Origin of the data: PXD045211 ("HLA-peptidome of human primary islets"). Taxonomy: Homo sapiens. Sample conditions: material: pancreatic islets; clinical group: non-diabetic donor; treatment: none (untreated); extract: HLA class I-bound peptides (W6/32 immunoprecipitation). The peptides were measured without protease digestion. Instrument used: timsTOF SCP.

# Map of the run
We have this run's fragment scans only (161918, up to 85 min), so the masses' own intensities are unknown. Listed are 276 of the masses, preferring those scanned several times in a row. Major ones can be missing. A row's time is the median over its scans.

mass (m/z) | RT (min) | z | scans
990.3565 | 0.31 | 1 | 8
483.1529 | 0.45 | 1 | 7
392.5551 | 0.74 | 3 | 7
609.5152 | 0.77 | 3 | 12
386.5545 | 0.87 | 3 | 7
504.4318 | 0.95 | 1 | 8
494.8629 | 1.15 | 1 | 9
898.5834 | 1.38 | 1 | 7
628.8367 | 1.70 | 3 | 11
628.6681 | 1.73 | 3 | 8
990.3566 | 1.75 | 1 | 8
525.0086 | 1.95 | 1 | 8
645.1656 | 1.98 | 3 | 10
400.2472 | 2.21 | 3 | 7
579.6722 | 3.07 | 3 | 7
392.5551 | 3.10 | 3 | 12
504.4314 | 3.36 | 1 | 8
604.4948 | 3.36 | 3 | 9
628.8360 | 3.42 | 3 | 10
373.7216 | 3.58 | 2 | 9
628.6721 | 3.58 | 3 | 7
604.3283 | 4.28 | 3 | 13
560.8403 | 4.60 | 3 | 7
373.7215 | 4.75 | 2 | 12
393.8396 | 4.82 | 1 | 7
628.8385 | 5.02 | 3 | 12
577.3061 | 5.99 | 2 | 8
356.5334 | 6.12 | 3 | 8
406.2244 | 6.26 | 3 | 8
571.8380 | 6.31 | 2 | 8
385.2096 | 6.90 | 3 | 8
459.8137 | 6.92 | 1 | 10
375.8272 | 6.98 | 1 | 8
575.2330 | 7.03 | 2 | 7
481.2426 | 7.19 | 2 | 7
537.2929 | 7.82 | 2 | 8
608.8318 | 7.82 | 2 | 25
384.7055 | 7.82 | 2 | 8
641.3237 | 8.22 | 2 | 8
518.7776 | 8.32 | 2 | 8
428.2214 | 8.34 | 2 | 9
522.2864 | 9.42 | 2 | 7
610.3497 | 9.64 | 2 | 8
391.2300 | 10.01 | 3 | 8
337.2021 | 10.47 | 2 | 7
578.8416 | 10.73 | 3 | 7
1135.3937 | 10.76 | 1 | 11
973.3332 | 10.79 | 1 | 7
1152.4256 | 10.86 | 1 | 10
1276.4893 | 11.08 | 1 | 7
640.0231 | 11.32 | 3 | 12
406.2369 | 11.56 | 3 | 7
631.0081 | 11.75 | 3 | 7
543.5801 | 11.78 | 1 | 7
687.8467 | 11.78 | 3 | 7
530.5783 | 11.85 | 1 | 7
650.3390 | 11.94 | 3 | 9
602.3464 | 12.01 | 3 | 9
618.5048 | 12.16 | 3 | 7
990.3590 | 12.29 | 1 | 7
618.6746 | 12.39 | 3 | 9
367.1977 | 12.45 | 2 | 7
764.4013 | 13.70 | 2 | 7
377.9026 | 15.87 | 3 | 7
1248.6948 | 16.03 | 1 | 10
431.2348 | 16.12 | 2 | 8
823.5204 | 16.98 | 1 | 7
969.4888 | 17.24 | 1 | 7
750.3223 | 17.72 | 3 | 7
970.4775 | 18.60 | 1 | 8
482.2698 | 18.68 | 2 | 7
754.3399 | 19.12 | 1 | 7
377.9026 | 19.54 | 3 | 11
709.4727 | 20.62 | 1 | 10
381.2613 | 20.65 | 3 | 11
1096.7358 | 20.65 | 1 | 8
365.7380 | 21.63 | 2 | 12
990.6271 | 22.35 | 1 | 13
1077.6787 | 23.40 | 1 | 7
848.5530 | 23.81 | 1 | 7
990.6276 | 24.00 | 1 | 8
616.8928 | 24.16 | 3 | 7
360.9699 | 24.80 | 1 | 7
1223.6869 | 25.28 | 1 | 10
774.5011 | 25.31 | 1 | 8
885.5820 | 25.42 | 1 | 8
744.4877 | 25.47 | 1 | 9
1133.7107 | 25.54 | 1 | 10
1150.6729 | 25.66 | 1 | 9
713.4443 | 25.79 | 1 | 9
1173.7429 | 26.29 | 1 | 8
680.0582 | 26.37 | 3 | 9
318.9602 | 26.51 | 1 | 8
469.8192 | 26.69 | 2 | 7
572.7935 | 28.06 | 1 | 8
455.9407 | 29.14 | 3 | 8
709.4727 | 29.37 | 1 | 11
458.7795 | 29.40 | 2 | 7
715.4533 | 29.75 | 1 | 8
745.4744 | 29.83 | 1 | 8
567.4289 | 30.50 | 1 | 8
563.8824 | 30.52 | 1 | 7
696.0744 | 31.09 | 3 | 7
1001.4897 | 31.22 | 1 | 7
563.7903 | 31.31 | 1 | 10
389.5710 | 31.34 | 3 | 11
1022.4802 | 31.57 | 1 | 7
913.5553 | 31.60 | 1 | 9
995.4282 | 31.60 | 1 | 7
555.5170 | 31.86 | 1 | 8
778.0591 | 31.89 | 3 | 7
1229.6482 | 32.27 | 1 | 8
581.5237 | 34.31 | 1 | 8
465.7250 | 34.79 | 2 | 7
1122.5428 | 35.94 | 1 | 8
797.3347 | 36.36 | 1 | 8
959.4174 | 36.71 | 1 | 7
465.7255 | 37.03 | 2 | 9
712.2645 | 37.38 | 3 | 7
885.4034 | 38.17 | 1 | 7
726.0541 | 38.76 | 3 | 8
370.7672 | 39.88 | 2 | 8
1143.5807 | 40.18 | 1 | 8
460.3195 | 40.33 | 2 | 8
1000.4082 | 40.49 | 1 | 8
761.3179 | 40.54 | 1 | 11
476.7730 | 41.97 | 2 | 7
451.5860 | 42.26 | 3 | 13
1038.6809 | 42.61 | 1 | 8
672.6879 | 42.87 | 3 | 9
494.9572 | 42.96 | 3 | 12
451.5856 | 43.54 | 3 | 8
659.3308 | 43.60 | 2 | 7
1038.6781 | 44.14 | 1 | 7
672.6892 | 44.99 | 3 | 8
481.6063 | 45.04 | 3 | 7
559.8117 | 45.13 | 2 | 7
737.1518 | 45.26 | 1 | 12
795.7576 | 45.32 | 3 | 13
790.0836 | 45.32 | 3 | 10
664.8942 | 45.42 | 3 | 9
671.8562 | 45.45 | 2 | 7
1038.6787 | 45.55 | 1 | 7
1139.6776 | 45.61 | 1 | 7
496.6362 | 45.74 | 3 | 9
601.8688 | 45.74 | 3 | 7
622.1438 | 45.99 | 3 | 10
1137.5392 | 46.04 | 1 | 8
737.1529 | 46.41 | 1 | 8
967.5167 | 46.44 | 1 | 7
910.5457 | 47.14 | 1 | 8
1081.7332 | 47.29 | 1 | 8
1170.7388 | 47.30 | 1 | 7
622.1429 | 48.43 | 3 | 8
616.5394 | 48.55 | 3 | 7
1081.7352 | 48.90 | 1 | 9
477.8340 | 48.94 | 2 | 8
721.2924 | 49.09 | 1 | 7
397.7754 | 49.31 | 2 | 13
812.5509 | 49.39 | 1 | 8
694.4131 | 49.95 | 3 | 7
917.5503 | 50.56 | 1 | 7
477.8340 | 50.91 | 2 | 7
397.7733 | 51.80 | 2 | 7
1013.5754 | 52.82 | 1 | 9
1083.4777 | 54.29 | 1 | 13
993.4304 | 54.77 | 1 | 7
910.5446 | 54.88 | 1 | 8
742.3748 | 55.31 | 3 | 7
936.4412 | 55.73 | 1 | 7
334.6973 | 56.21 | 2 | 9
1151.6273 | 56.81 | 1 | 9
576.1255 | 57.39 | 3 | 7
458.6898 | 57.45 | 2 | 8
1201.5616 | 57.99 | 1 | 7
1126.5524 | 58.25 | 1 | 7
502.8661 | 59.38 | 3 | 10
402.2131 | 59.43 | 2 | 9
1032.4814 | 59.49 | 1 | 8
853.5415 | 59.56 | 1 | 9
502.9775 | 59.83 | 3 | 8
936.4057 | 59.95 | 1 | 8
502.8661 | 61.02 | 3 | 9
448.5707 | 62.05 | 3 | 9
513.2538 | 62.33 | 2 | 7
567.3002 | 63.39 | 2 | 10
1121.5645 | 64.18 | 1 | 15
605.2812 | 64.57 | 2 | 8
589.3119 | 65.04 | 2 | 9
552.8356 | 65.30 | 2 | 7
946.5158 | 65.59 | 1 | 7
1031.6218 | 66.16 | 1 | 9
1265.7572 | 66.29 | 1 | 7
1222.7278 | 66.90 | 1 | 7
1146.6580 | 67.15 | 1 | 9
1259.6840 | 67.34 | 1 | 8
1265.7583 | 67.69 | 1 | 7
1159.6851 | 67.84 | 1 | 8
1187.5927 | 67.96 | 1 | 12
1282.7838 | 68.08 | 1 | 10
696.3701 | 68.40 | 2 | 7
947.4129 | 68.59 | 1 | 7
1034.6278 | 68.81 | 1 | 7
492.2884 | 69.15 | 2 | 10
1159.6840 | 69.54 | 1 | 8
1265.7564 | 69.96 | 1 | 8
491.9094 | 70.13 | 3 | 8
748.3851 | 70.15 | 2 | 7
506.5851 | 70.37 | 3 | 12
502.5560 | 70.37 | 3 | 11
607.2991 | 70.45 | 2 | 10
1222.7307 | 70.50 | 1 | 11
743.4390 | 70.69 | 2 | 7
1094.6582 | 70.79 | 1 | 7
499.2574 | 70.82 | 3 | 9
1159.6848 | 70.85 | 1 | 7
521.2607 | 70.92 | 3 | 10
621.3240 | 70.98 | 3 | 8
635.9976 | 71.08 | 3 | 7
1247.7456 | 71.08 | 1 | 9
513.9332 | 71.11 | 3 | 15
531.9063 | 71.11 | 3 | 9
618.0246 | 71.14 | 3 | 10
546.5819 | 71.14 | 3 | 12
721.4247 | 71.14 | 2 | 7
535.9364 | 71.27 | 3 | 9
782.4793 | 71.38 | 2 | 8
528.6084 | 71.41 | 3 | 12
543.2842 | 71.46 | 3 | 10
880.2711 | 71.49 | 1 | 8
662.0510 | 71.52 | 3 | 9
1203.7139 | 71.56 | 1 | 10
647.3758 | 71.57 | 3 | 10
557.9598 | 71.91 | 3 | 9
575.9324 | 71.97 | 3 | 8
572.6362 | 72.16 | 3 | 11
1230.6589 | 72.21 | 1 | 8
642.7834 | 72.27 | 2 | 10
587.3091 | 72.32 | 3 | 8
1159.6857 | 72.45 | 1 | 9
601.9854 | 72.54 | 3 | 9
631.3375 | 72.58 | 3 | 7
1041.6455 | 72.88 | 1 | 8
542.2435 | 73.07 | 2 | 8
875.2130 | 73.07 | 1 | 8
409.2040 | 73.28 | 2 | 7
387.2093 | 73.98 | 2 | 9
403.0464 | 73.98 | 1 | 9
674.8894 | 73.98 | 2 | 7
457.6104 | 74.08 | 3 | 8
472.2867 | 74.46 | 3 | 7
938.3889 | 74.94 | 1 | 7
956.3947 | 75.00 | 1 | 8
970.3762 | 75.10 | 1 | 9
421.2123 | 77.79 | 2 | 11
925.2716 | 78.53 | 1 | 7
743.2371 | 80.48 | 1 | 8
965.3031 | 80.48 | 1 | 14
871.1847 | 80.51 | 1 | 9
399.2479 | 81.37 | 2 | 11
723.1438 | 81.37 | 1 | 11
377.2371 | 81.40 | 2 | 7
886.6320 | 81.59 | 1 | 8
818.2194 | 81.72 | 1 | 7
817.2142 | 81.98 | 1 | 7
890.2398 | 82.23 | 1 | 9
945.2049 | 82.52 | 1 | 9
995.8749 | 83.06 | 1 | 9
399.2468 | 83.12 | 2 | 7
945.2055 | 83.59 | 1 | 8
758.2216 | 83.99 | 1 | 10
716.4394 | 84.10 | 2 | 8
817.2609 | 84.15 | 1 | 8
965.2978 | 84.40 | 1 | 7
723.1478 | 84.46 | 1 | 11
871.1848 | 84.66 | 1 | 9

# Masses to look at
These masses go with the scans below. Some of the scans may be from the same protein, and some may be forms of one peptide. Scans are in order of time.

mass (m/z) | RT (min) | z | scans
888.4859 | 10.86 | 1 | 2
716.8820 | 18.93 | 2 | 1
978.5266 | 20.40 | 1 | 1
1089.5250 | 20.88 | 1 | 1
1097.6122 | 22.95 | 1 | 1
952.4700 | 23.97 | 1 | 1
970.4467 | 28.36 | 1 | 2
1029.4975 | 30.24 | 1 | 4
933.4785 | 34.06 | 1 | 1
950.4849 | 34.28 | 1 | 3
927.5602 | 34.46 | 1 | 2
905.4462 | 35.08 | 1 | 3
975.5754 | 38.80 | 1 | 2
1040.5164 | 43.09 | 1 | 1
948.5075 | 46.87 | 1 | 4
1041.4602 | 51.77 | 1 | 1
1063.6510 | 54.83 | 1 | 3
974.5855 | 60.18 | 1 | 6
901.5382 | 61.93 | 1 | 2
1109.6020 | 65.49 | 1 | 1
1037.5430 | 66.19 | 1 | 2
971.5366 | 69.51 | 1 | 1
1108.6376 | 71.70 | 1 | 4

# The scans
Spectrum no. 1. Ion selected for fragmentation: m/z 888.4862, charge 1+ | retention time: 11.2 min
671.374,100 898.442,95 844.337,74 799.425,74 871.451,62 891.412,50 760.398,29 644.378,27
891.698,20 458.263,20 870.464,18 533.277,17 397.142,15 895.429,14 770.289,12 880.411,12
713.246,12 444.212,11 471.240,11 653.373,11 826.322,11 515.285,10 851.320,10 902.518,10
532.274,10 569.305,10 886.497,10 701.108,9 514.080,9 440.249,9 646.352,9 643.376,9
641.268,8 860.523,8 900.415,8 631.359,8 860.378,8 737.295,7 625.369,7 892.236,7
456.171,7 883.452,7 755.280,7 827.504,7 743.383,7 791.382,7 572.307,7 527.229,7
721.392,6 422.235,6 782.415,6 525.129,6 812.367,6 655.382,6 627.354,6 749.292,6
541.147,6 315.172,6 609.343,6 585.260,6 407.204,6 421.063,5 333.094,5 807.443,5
Fragment annotation: y6 = 532.274 | y8 +EV = 760.398 | b4 = 458.263 | b5 +G = 515.285 | b6 +G = 572.307 | b7 +V = 671.374 | b8 +Q = 799.425 | b4-18 = 440.249 | b7-18 = 653.373 | b8-17 = 782.415 | a7 = 643.376 | precursor-18 = 870.464 | precursor-17 = 871.451 | internal VTGG = 315.172
Hits:
1. KEVTGGVQA, probability 99%
From: Doublecortin domain-containing protein 2 (DCDC2, Q9UHG0)

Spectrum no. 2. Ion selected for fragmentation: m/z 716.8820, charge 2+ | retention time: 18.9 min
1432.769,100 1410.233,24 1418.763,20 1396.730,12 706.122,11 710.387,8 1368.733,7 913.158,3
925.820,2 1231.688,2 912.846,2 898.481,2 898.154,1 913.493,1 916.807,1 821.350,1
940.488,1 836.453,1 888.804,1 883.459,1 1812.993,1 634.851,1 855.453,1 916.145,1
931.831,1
Fragment annotation: none made
Hits: no peptide assigned

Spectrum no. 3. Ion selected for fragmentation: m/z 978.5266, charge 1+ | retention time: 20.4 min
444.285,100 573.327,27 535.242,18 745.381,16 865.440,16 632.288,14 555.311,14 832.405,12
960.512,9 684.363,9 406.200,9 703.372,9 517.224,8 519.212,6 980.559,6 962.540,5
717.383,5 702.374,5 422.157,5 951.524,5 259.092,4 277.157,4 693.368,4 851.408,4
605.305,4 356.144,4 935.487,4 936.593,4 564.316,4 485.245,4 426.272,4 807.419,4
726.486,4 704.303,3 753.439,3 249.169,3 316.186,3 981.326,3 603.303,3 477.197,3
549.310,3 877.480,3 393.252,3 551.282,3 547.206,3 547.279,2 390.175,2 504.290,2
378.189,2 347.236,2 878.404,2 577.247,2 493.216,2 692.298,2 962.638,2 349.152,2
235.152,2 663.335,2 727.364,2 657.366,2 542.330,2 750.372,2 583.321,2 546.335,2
Fragment annotation: y3 +LSK = 347.236 | y4 +P = 444.285 | y5 +E = 573.327 | y6 +E = 702.374 | y7 +Y = 865.440 | b2 +LY = 277.157 | b3 +E = 406.200 | b4 +E = 535.242 | b5 +P = 632.288 | b6 +L = 745.381 | b7 +S = 832.405 | y4-18 = 426.272 | y5-18 = 555.311 | y6-18 = 684.363 | b4-18 = 517.224 | b6-18 = 727.364 | a6 = 717.383 | precursor-18 = 960.512 | internal EE = 259.092 | internal EEP = 356.144 | internal YEE = 422.157 | internal YEEP = 519.212
Hits:
1. LYEEPLSK, probability 99%
From: Serine/threonine-protein kinase ATR (ATR, Q13535)

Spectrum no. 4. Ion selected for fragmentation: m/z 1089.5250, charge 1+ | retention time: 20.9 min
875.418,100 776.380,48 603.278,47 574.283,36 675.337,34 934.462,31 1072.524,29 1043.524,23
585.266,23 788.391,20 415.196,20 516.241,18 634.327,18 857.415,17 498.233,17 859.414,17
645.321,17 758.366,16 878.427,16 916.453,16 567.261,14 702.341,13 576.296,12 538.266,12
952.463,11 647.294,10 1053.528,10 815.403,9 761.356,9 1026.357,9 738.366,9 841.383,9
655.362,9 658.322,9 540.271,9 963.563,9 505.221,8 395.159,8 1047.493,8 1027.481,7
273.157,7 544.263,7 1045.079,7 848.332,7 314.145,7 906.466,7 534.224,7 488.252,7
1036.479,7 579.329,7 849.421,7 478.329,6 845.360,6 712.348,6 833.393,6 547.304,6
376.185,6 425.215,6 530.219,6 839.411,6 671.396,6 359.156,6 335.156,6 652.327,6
Fragment annotation: y3 +TGH = 314.145 | y4 +T = 415.196 | y5 +T = 516.241 | y6 +S = 603.278 | y8 +GK = 788.391 | y9 +S = 875.418 | b4 = 359.156 | b6 +KS = 574.283 | b7 +T = 675.337 | b8 +T = 776.380 | b10 +TG = 934.462 | y5-18 = 498.233 | y6-18 = 585.266 | y9-18 = 857.415 | b7-17 = 658.322 | b8-18 = 758.366 | b9-18 = 859.414 | b10-18 = 916.453 | a10 = 906.466 | internal SGK = 273.157
Hits:
1. VDSGKSTTTGH, probability 99%
From: Elongation factor 1-alpha 1 (EEF1A1, P68104) (or a close relative)

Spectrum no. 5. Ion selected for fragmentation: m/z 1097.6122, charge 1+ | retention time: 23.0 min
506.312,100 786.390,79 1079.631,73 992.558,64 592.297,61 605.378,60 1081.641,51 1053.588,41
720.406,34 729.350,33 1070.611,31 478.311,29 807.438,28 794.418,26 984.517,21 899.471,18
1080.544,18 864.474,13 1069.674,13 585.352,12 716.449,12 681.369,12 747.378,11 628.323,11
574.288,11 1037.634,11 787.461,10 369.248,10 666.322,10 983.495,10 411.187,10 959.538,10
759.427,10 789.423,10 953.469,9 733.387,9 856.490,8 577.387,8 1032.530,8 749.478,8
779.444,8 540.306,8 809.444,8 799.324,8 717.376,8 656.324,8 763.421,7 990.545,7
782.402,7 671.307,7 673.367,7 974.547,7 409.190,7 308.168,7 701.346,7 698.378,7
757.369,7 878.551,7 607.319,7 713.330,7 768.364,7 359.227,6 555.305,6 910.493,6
Fragment annotation: y6 = 592.297 | y7 +H = 729.350 | y8 +G = 786.390 | y9 +I = 899.471 | b4 = 369.248 | b5 +H = 506.312 | b6 +V = 605.378 | b7 +D = 720.406 | b8 +S = 807.438 | b9 +G = 864.474 | b10 +K = 992.558 | y6-18 = 574.288 | y8-18 = 768.364 | b8-18 = 789.423 | b10-18 = 974.547 | a5 = 478.311 | a6 = 577.387 | a8 = 779.444 | internal IGH = 308.168 | internal GHVD = 409.190
Hits:
1. VVIGHVDSGKS, probability 99%
From: Elongation factor 1-alpha 1 (EEF1A1, P68104) (or a close relative)

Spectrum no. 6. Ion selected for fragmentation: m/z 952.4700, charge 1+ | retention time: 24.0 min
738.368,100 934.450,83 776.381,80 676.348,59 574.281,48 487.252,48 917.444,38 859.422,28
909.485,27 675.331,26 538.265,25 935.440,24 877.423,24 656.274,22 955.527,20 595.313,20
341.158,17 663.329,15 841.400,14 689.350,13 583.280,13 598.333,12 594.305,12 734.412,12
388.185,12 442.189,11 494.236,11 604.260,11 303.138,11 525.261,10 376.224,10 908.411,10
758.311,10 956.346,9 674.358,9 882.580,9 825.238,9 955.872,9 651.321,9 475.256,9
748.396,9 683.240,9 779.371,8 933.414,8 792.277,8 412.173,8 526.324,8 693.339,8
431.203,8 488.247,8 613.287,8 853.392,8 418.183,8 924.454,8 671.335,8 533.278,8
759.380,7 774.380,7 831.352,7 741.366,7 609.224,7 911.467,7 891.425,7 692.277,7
Compared with scan 4, this peptide measures about 137.05 Da lighter. Recurring here: scan 4's b6, b7 and b8. Moved by the same mass: that scan's y8 to 651.321 (y7 here), y9 to 738.368 (y8 here).
Fragment annotation: y6 = 594.305 | y7 +G = 651.321 | y8 +S = 738.368 | y9 +D = 853.392 | b5 = 487.252 | b6 +S = 574.281 | b7 +T = 675.331 | b8 +T = 776.381 | b9 +T = 877.423 | b9-18 = 859.422 | precursor-18 = 934.450 | precursor-17 = 935.440 | internal DSGK = 388.185 | b5 isotope = 488.247
Hits:
1. VDSGKSTTTG, probability 99%
From: Elongation factor 1-alpha 1 (EEF1A1, P68104) (or a close relative)

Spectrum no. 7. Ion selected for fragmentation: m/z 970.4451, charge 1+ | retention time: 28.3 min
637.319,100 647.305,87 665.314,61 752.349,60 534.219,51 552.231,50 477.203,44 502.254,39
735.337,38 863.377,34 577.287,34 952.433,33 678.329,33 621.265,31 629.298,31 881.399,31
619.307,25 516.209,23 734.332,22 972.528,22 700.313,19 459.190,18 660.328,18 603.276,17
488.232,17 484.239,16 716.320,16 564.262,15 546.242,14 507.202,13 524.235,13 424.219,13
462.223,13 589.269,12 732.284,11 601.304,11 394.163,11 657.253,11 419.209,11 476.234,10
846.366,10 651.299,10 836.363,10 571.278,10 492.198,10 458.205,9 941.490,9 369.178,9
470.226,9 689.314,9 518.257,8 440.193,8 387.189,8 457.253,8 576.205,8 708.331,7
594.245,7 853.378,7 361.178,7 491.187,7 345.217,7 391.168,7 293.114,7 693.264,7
Fragment annotation: y4 = 419.209 | y5 +G = 476.234 | y6 +T = 577.287 | y7 +T = 678.329 | b2 +YE = 293.114 | b3 +T = 394.163 | b5 +TG = 552.231 | b6 +L = 665.314 | b7 +S = 752.349 | b8 +E = 881.399 | y7-18 = 660.328 | b4-18 = 477.203 | b5-18 = 534.219 | b6-18 = 647.305 | b7-18 = 734.332 | b8-18 = 863.377 | a5 = 524.235 | a6 = 637.319 | precursor-18 = 952.433 | internal GLSE = 387.189
Hits:
1. YETTGLSEA, probability 99%
From: Syntaxin-binding protein 2 (STXBP2, Q15833)

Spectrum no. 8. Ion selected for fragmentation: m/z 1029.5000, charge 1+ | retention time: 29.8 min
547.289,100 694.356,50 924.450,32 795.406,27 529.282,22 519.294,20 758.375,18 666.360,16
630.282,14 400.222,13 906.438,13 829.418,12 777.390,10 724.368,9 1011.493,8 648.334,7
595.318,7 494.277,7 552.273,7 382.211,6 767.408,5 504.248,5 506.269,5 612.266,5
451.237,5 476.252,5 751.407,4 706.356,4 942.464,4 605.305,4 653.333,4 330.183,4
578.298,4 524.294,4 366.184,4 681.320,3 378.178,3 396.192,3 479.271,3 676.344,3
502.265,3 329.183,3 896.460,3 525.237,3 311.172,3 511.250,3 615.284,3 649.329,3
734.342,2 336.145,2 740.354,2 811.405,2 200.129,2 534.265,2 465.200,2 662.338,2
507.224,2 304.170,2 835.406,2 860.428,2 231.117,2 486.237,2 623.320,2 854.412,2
Fragment annotation: y3 +TES = 336.145 | y5 +FF = 630.282 | y6 +K = 758.375 | y7 +A = 829.418 | b4 = 400.222 | b5 +F = 547.289 | b6 +F = 694.356 | b7 +T = 795.406 | b8 +E = 924.450 | y4-18 = 465.200 | y5-18 = 612.266 | y6-18 = 740.354 | y7-18 = 811.405 | b4-18 = 382.211 | b5-18 = 529.282 | b6-18 = 676.344 | b7-18 = 777.390 | b8-18 = 906.438 | a5 = 519.294 | a6 = 666.360 | a7 = 767.408 | a8 = 896.460 | precursor-18 = 1011.493 | internal EAK-18 = 311.172 | internal EAK = 329.183 | internal FFT-18 = 378.178 | internal FFT = 396.192 | internal EAKF = 476.252 | internal AKFF = 494.277 | internal KFFT = 524.294 | internal FFTE = 525.237
Hits:
1. AEAKFFTES, probability 99%
From: Staphylococcal nuclease domain-containing protein 1 (SND1, Q7KZF4)

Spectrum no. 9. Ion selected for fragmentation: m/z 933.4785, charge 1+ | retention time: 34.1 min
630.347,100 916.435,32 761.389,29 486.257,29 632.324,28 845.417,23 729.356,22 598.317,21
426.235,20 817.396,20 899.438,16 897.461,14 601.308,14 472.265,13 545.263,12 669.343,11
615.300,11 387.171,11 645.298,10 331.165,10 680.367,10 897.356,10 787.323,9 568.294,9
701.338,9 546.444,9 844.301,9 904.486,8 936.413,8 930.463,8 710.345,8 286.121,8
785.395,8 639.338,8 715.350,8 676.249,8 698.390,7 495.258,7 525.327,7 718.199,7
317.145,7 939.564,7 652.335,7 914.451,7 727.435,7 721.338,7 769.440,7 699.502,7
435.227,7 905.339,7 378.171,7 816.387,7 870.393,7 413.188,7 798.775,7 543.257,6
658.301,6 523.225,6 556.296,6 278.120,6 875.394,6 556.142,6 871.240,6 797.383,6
Fragment annotation: y6 = 630.347 | y7 +M = 761.389 | b6 = 601.308 | b7 +Q = 729.356 | b8 +S = 816.387 | precursor-17 = 916.435 | internal TQS = 317.145 | internal PVTQ = 426.235
Hits:
1. TAMPVTQSV, probability 90%
2. ATGSQRQSV, probability 5%
Different peptides fit this precursor.
From: Vascular endothelial zinc finger 1 (VEZF1, Q14119)

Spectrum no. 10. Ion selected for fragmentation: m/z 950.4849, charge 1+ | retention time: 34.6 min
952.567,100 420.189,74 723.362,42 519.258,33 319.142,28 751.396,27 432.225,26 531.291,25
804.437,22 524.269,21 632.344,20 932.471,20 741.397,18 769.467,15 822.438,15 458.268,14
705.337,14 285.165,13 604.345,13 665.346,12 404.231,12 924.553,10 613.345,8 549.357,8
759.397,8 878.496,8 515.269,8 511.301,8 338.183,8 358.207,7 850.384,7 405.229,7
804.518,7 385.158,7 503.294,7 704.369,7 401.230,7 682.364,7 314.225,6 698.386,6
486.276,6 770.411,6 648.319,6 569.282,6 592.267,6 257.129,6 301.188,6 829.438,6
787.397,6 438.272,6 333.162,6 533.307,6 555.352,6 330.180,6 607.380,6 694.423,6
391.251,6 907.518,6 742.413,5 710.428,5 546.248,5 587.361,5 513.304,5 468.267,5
Fragment annotation: y2 +HY = 319.142 | y3 +T = 420.189 | y4 +V = 519.258 | y6 +GF = 723.362 | y7 +V = 822.438 | b4 = 285.165 | b5 +F = 432.225 | b6 +V = 531.291 | b7 +T = 632.344 | y5-18 = 648.319 | y6-18 = 705.337 | b8-18 = 751.396 | a5 = 404.231 | a6 = 503.294 | a7 = 604.345 | precursor-18 = 932.471 | internal VTH = 338.183
Hits:
1. GAVGFVTHY, probability 99%
From: Pecanex-like protein 2 (PCNX2, A6NKB5)

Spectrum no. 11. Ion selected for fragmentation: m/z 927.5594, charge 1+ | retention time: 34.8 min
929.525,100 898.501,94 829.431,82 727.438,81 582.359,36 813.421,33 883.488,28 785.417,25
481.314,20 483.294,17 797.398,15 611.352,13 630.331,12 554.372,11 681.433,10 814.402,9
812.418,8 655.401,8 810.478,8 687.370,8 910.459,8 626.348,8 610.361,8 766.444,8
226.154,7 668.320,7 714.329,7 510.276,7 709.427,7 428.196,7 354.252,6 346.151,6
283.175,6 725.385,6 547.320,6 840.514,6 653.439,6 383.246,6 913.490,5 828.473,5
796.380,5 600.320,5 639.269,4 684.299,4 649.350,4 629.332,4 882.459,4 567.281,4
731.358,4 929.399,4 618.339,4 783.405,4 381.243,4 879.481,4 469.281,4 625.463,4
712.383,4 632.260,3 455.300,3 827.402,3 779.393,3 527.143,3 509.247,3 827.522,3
Fragment annotation: y7 = 727.438 | y8 +L = 840.514 | b5 = 483.294 | b6 +V = 582.359 | b7 +V = 681.433 | b8 +E = 810.478 | y7-18 = 709.427 | a5 = 455.300 | a6 = 554.372 | a7 = 653.439
Hits:
1. SLPKGVVEV, probability 95%
From: Serpin H1 (SERPINH1, P50454)

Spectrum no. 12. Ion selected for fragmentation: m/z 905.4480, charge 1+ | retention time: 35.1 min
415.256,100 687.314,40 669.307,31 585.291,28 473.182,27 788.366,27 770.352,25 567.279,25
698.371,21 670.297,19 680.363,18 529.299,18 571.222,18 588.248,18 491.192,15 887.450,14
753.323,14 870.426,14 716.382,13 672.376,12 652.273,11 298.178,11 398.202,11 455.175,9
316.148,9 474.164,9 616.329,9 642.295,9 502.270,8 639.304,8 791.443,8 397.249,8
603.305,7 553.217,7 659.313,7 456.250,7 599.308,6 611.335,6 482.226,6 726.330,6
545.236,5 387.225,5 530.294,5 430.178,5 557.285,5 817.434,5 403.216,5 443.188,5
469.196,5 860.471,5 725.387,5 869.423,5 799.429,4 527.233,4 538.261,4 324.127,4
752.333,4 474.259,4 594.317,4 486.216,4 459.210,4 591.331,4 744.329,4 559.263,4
Fragment annotation: y4 = 415.256 | y5 +N = 529.299 | y6 +S = 616.329 | b5 = 491.192 | b6 +P = 588.248 | b7 +V = 687.314 | b8 +T = 788.366 | y4-18 = 397.249 | y6-17 = 599.308 | b5-18 = 473.182 | b5-17 = 474.164 | b6-17 = 571.222 | b7-18 = 669.307 | b8-18 = 770.352 | a7 = 659.313 | internal PVT = 298.178 | internal SNPV = 398.202 | internal MSNP = 430.178 | y5 isotope = 530.294
Hits:
1. GTMSNPVTV, probability 99%
From: Vascular endothelial zinc finger 1 (VEZF1, Q14119)

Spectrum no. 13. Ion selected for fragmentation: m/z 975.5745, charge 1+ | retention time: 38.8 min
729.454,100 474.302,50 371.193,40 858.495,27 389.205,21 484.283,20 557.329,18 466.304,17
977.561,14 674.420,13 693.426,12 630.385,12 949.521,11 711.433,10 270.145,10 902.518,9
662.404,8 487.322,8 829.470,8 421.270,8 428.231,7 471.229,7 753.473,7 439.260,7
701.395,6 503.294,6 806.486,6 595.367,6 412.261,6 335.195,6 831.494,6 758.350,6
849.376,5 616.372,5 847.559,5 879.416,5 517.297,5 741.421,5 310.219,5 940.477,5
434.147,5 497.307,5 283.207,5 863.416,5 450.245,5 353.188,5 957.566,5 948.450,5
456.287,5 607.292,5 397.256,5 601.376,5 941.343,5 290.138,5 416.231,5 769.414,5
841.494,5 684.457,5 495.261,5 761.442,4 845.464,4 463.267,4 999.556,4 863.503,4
Fragment annotation: y4 = 474.302 | y6 +SI = 674.420 | y7 +S = 761.442 | b4 = 389.205 | b6 +IK = 630.385 | b7 +V = 729.454 | b8 +E = 858.495 | y4-18 = 456.287 | b4-18 = 371.193 | b5-18 = 484.283 | b7-18 = 711.433 | precursor-18 = 957.566
Hits:
1. TLSSIKVEV, probability 99%
From: Matrix-remodeling-associated protein 5 (MXRA5, Q9NR99)

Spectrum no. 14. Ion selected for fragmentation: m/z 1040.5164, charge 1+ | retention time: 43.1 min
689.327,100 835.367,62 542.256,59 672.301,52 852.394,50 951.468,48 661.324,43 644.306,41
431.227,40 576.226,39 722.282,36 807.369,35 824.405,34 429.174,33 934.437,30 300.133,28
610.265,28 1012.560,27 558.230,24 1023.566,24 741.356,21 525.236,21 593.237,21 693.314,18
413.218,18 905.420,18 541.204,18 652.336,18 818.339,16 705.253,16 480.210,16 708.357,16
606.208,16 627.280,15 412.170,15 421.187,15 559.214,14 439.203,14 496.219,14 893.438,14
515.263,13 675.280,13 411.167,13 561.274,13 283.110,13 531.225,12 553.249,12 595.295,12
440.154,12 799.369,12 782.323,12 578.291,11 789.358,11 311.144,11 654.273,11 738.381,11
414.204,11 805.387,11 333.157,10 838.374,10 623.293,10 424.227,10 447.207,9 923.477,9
Fragment annotation: b4 = 414.204 | b5 +Q = 542.256 | b6 +F = 689.327 | b7 +Y = 852.394 | b8 +V = 951.468 | b5-17 = 525.236 | b6-17 = 672.301 | b7-17 = 835.367 | b8-17 = 934.437 | a7 = 824.405 | a8 = 923.477 | internal NGQ = 300.133 | internal GQF = 333.157 | internal ENGQ = 429.174 | internal QFY = 439.203 | internal NGQF = 447.207 | internal GQFY = 496.219
Hits:
1. LENGQFYVA, probability 99%
From: Doublecortin domain-containing protein 2 (DCDC2, Q9UHG0)

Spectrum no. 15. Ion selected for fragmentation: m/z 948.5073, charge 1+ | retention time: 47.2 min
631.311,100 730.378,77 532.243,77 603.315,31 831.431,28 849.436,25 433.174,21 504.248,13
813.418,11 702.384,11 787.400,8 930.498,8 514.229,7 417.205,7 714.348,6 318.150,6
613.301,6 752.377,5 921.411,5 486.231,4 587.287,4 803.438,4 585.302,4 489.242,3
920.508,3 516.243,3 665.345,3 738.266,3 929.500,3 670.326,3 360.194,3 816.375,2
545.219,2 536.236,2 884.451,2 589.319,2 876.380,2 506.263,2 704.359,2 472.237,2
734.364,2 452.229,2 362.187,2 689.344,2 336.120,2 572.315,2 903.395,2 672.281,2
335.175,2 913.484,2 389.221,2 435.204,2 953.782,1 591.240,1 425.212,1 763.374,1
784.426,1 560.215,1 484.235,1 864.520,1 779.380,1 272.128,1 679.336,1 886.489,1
Fragment annotation: y6 = 589.319 | y7 +Y = 752.377 | y8 +P = 849.436 | b3 +VPY = 360.194 | b4 +G = 417.205 | b5 +D = 532.243 | b6 +V = 631.311 | b7 +V = 730.378 | b8 +T = 831.431 | y7-18 = 734.364 | b5-18 = 514.229 | b6-18 = 613.301 | b8-18 = 813.418 | a4 = 389.221 | a5 = 504.248 | a6 = 603.315 | a7 = 702.384 | a8 = 803.438 | precursor-18 = 930.498 | internal GDV = 272.128 | internal PYG = 318.150 | internal YGD = 336.120 | internal PYGD = 433.174
Hits:
1. VPYGDVVTV, probability 99%
From: Matrix-remodeling-associated protein 5 (MXRA5, Q9NR99)

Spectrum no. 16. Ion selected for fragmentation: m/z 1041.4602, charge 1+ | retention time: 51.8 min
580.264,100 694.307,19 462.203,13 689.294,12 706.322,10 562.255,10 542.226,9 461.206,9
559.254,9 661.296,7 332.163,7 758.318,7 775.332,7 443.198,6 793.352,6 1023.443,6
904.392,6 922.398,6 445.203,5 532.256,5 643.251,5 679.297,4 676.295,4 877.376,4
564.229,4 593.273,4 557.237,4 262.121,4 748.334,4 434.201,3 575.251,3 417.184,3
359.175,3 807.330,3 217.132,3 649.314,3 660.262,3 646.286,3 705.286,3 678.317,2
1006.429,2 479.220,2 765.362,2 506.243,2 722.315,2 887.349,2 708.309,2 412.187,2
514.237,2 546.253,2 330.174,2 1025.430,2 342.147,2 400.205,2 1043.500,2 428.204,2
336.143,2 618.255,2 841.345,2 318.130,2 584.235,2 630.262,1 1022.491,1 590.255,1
Fragment annotation: y3 +SET = 336.143 | y5 +PF = 580.264 | y6 +N = 694.307 | b4 = 462.203 | b5 +P = 559.254 | b6 +F = 706.322 | b7 +S = 793.352 | b8 +E = 922.398 | y3-18 = 318.130 | y5-18 = 562.255 | y6-18 = 676.295 | b5-17 = 542.226 | b6-17 = 689.294 | b8-18 = 904.392 | a4 = 434.201 | a7 = 765.362 | precursor-18 = 1023.443 | internal FN = 262.121 | internal PFS = 332.163 | internal FNP = 359.175 | internal PFSE = 461.206 | internal FNPF = 506.243
Hits:
1. AEFNPFSET, probability 99%
From: Secretory carrier-associated membrane protein 2 (SCAMP2, O15127)

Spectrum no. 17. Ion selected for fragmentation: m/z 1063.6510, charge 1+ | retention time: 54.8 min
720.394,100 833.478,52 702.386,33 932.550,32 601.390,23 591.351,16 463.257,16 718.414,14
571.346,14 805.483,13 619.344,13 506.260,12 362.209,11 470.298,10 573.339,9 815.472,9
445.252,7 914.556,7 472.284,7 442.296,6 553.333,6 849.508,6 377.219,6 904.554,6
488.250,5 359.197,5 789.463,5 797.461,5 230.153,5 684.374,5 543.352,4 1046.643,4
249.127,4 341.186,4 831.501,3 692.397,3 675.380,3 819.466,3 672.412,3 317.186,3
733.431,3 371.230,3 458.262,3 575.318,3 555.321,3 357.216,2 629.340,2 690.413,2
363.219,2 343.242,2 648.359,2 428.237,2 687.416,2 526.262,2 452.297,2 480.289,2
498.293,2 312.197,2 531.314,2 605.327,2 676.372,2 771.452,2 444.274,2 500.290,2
Fragment annotation: y5 = 601.390 | y7 +FT = 849.508 | b3 +TLF = 362.209 | b4 +T = 463.257 | b5 +K = 591.351 | b6 +E = 720.394 | b7 +L = 833.478 | b8 +V = 932.550 | y7-18 = 831.501 | b4-18 = 445.252 | b5-18 = 573.339 | b6-18 = 702.386 | b7-18 = 815.472 | a6 = 692.397 | a7 = 805.483 | a8 = 904.554 | internal TK = 230.153 | internal FT = 249.127 | internal TKE-18 = 341.186 | internal TKE = 359.197 | internal KEL = 371.230 | internal FTK = 377.219 | internal KELV = 470.298 | internal TKEL = 472.284 | internal FTKE = 506.260 | b3 isotope = 363.219
Hits:
1. TLFTKELVL, probability 99%
From: Staphylococcal nuclease domain-containing protein 1 (SND1, Q7KZF4)

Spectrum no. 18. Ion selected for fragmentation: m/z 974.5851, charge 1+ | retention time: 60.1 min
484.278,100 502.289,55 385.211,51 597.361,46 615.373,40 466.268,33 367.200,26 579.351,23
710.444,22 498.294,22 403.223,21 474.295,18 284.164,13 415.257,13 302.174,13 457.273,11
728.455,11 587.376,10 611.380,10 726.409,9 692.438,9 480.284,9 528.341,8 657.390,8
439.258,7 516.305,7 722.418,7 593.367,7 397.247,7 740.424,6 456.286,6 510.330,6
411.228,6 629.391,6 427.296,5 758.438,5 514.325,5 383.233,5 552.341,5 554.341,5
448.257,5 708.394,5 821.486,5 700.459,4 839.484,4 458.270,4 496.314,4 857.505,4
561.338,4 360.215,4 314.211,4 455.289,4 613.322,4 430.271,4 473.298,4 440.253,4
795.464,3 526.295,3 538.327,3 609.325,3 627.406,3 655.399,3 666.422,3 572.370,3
Fragment annotation: y3 +LEV = 360.215 | y4 +I = 473.298 | y5 +V = 572.370 | b3 +TVT = 302.174 | b4 +T = 403.223 | b5 +V = 502.289 | b6 +I = 615.373 | b7 +L = 728.455 | b8 +E = 857.505 | y4-18 = 455.289 | y6-18 = 655.399 | b4-18 = 385.211 | b5-18 = 484.278 | b6-18 = 597.361 | b7-18 = 710.444 | b8-18 = 839.484 | a5 = 474.295 | a6 = 587.376 | a7 = 700.459 | internal TVI = 314.211 | internal TTVI = 415.257 | internal TVIL = 427.296
Hits:
1. TVTTVILEV, probability 99%
From: Cleavage and polyadenylation specificity factor subunit 3 (CPSF3, Q9UKF6)

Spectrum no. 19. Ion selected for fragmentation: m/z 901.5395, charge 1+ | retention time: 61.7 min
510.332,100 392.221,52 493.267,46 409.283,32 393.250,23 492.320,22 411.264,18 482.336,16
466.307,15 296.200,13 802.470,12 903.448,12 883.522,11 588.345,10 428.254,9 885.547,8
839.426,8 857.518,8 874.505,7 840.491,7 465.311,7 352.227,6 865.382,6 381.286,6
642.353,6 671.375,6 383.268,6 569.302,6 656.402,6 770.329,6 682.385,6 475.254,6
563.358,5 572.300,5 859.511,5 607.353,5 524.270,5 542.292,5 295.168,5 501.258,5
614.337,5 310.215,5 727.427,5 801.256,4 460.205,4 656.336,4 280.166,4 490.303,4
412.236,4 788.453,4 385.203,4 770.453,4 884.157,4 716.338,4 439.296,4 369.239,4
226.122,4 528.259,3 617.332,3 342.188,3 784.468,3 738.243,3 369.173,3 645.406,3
Fragment annotation: y2 +YL = 295.168 | y3 +P = 392.221 | y4 +T = 493.267 | y7 +PVI = 802.470 | b3 +VPV = 296.200 | b4 +I = 409.283 | b5 +T = 510.332 | b7 +PY = 770.453 | y4-18 = 475.254 | y5-18 = 588.345 | y7-18 = 784.468 | b5-18 = 492.320 | a4 = 381.286 | a5 = 482.336 | precursor-18 = 883.522 | internal PVI = 310.215 | internal PVIT = 411.264 | internal PVITPY = 671.375
Hits:
1. VPVITPYL, probability 99%
From: Importin-4 (IPO4, Q8TEX9)

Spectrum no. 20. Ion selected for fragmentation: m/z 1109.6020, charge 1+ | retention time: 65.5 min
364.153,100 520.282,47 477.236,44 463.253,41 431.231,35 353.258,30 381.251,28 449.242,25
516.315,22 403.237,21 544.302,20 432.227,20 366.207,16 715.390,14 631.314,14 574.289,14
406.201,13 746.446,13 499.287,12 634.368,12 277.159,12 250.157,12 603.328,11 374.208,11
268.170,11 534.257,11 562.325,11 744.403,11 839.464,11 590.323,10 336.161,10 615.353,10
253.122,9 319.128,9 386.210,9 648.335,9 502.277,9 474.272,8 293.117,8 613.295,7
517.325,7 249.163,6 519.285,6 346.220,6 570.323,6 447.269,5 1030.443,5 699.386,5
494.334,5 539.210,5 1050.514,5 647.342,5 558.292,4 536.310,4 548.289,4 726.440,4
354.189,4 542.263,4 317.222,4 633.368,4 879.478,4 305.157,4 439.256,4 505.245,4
Fragment annotation: y2 +YA = 253.122 | y3 +L = 366.207 | y4 +P = 463.253 | y5 +G = 520.282 | y6 +L = 633.368 | y7 +L = 746.446 | b3 +AEY = 364.153 | b4 +L = 477.236 | b5 +L = 590.323 | b6 +G = 647.342 | b7 +P = 744.403 | b8-18 = 839.464 | a3 = 336.161 | a4 = 449.242 | a5 = 562.325 | internal LGP = 268.170 | internal PLY = 374.208 | internal LLGP = 381.251 | internal EYL = 406.201 | internal GPLY = 431.231 | internal YLLG = 447.269 | internal EYLL = 519.285 | internal GPLY isotope = 432.227
Hits:
1. AEYLLGPLYA, probability 99%
From: Serine/threonine-protein kinase ATR (ATR, Q13535)

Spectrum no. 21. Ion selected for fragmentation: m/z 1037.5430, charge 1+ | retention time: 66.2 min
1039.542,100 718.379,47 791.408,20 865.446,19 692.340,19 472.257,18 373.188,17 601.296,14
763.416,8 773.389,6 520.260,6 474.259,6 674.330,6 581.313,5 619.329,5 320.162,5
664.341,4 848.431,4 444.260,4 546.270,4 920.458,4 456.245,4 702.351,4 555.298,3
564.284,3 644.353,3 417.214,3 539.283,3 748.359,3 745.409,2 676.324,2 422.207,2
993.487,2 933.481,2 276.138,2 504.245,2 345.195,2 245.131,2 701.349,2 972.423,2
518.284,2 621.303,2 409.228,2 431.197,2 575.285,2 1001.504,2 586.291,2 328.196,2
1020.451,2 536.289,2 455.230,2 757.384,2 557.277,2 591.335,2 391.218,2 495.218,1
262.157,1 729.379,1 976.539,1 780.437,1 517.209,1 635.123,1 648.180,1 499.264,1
Fragment annotation: y4 = 474.259 | y6 +PF = 718.379 | y7 +F = 865.446 | b3 +TAF = 320.162 | b4 +P = 417.214 | b5 +F = 564.284 | b6 +Q = 692.340 | b7 +V = 791.408 | b8 +E = 920.458 | y4-18 = 456.245 | y6-17 = 701.349 | y7-17 = 848.431 | b5-18 = 546.270 | b6-18 = 674.330 | b7-18 = 773.389 | a5 = 536.289 | a6 = 664.341 | a7 = 763.416 | internal PFQ = 373.188 | internal PFQV = 472.257 | internal FQVE = 504.245 | internal FPFQ = 520.260 | internal PFQVE = 601.296
Hits:
1. TAFPFQVEV, probability 99%
From: Structural maintenance of chromosomes flexible hinge domain-containing protein 1 (SMCHD1, A6NHR9)

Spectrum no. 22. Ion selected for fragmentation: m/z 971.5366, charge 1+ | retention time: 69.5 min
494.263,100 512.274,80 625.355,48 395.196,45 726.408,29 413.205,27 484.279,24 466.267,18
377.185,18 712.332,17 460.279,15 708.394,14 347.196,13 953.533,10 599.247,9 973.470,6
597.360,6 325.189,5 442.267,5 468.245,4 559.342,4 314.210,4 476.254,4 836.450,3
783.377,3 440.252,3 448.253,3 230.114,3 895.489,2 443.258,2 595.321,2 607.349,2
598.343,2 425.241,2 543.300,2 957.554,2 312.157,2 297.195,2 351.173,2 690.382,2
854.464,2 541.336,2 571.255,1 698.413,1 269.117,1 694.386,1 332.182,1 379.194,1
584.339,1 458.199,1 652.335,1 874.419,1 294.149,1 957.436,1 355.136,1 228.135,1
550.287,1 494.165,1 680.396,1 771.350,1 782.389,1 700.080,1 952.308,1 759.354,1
Fragment annotation: y3 +TQV = 347.196 | y4 +I = 460.279 | y5 +V = 559.342 | b3 +(-17.03)-QLS = 312.157 | b4 +T = 413.205 | b5 +V = 512.274 | b6 +I = 625.355 | b7 +T = 726.408 | b8 +Q = 854.464 | y2-18 = 228.135 | y4-18 = 442.267 | y4-17 = 443.258 | y5-18 = 541.336 | b4-18 = 395.196 | b5-18 = 494.263 | b6-18 = 607.349 | b7-18 = 708.394 | b8-18 = 836.450 | a5 = 484.279 | a6 = 597.360 | a7 = 698.413 | precursor-18 = 953.533 | internal TQ = 230.114 | internal TVI = 314.210
Hits:
1. (-17.03)-QLSTVITQV, probability 99%
From: Serine/threonine-protein kinase ATR (ATR, Q13535)

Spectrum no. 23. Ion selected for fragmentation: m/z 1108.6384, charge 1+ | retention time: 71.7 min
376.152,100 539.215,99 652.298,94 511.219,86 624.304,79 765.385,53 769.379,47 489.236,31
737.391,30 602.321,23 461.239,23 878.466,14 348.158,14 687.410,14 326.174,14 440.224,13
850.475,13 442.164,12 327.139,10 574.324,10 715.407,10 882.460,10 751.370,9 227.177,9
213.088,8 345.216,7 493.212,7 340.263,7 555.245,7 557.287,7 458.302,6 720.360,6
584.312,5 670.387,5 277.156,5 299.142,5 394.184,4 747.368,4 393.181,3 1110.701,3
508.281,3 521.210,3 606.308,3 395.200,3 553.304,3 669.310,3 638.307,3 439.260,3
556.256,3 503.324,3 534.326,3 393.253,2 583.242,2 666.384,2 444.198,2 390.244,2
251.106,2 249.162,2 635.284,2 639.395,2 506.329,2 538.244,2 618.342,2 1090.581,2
Fragment annotation: y4 = 557.287 | y6 +PD = 769.379 | y7 +L = 882.460 | b2 +LL = 227.177 | b3 +L = 340.263 | b6 +PDY = 715.407 | b7 +Y = 878.466 | y6-18 = 751.370 | b5-18 = 534.326 | a6 = 687.410 | a7 = 850.475
Hits:
1. LLLPDYYLV, probability 90%
From: Staphylococcal nuclease domain-containing protein 1 (SND1, Q7KZF4)

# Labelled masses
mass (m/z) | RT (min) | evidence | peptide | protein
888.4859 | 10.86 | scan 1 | KEVTGGVQA | DCDC2
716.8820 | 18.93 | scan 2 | unknown | -
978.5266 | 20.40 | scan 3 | LYEEPLSK | ATR
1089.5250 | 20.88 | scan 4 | VDSGKSTTTGH | EEF1A1 (or a close relative)
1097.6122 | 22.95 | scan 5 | VVIGHVDSGKS | EEF1A1 (or a close relative)
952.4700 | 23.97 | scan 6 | VDSGKSTTTG | EEF1A1 (or a close relative)
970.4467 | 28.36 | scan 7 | YETTGLSEA | STXBP2
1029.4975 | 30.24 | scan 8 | AEAKFFTES | SND1
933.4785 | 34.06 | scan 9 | TAMPVTQSV | VEZF1
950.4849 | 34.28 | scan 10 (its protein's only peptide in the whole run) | GAVGFVTHY | PCNX2 (rests on one peptide)
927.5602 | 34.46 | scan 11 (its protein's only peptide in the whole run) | SLPKGVVEV | SERPINH1 (rests on one peptide)
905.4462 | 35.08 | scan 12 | GTMSNPVTV | VEZF1
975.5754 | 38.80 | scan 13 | TLSSIKVEV | MXRA5
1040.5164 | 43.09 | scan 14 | LENGQFYVA | DCDC2
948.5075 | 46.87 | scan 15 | VPYGDVVTV | MXRA5
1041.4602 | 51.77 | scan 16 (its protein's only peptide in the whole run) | AEFNPFSET | SCAMP2 (rests on one peptide)
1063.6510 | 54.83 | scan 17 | TLFTKELVL | SND1
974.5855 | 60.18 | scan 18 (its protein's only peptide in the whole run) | TVTTVILEV | CPSF3 (rests on one peptide)
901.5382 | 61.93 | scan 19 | VPVITPYL | IPO4
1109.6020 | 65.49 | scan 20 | AEYLLGPLYA | ATR
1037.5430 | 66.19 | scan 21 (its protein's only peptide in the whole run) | TAFPFQVEV | SMCHD1 (rests on one peptide)
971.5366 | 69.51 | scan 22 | (-17.03)-QLSTVITQV | ATR
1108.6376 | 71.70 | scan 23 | LLLPDYYLV | SND1

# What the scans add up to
- Scans 1 and 14: 2 peptides of Doublecortin domain-containing protein 2 (DCDC2, Q9UHG0). These scans cover residues 49-57 and 201-209 of its 476 residues.
- Scans 3, 20 and 22: 3 peptides of Serine/threonine-protein kinase ATR (ATR, Q13535). These scans cover residues 290-297, 389-398 and 1748-1756 of its 2644 residues.
- Scans 4, 5 and 6: 3 peptides of Elongation factor 1-alpha 1 (EEF1A1, P68104). These scans cover residues 11-26 of its 462 residues. Each could also come from a close relative.
- Scans 8, 17 and 23: 3 peptides of Staphylococcal nuclease domain-containing protein 1 (SND1, Q7KZF4). These scans cover residues 211-219, 246-254 and 582-590 of its 910 residues.
- Scans 9 and 12: 2 peptides of Vascular endothelial zinc finger 1 (VEZF1, Q14119). These scans cover residues 155-163 and 410-418 of its 521 residues.
- Scans 13 and 15: 2 peptides of Matrix-remodeling-associated protein 5 (MXRA5, Q9NR99). These scans cover residues 1442-1450 and 2358-2366 of its 2828 residues.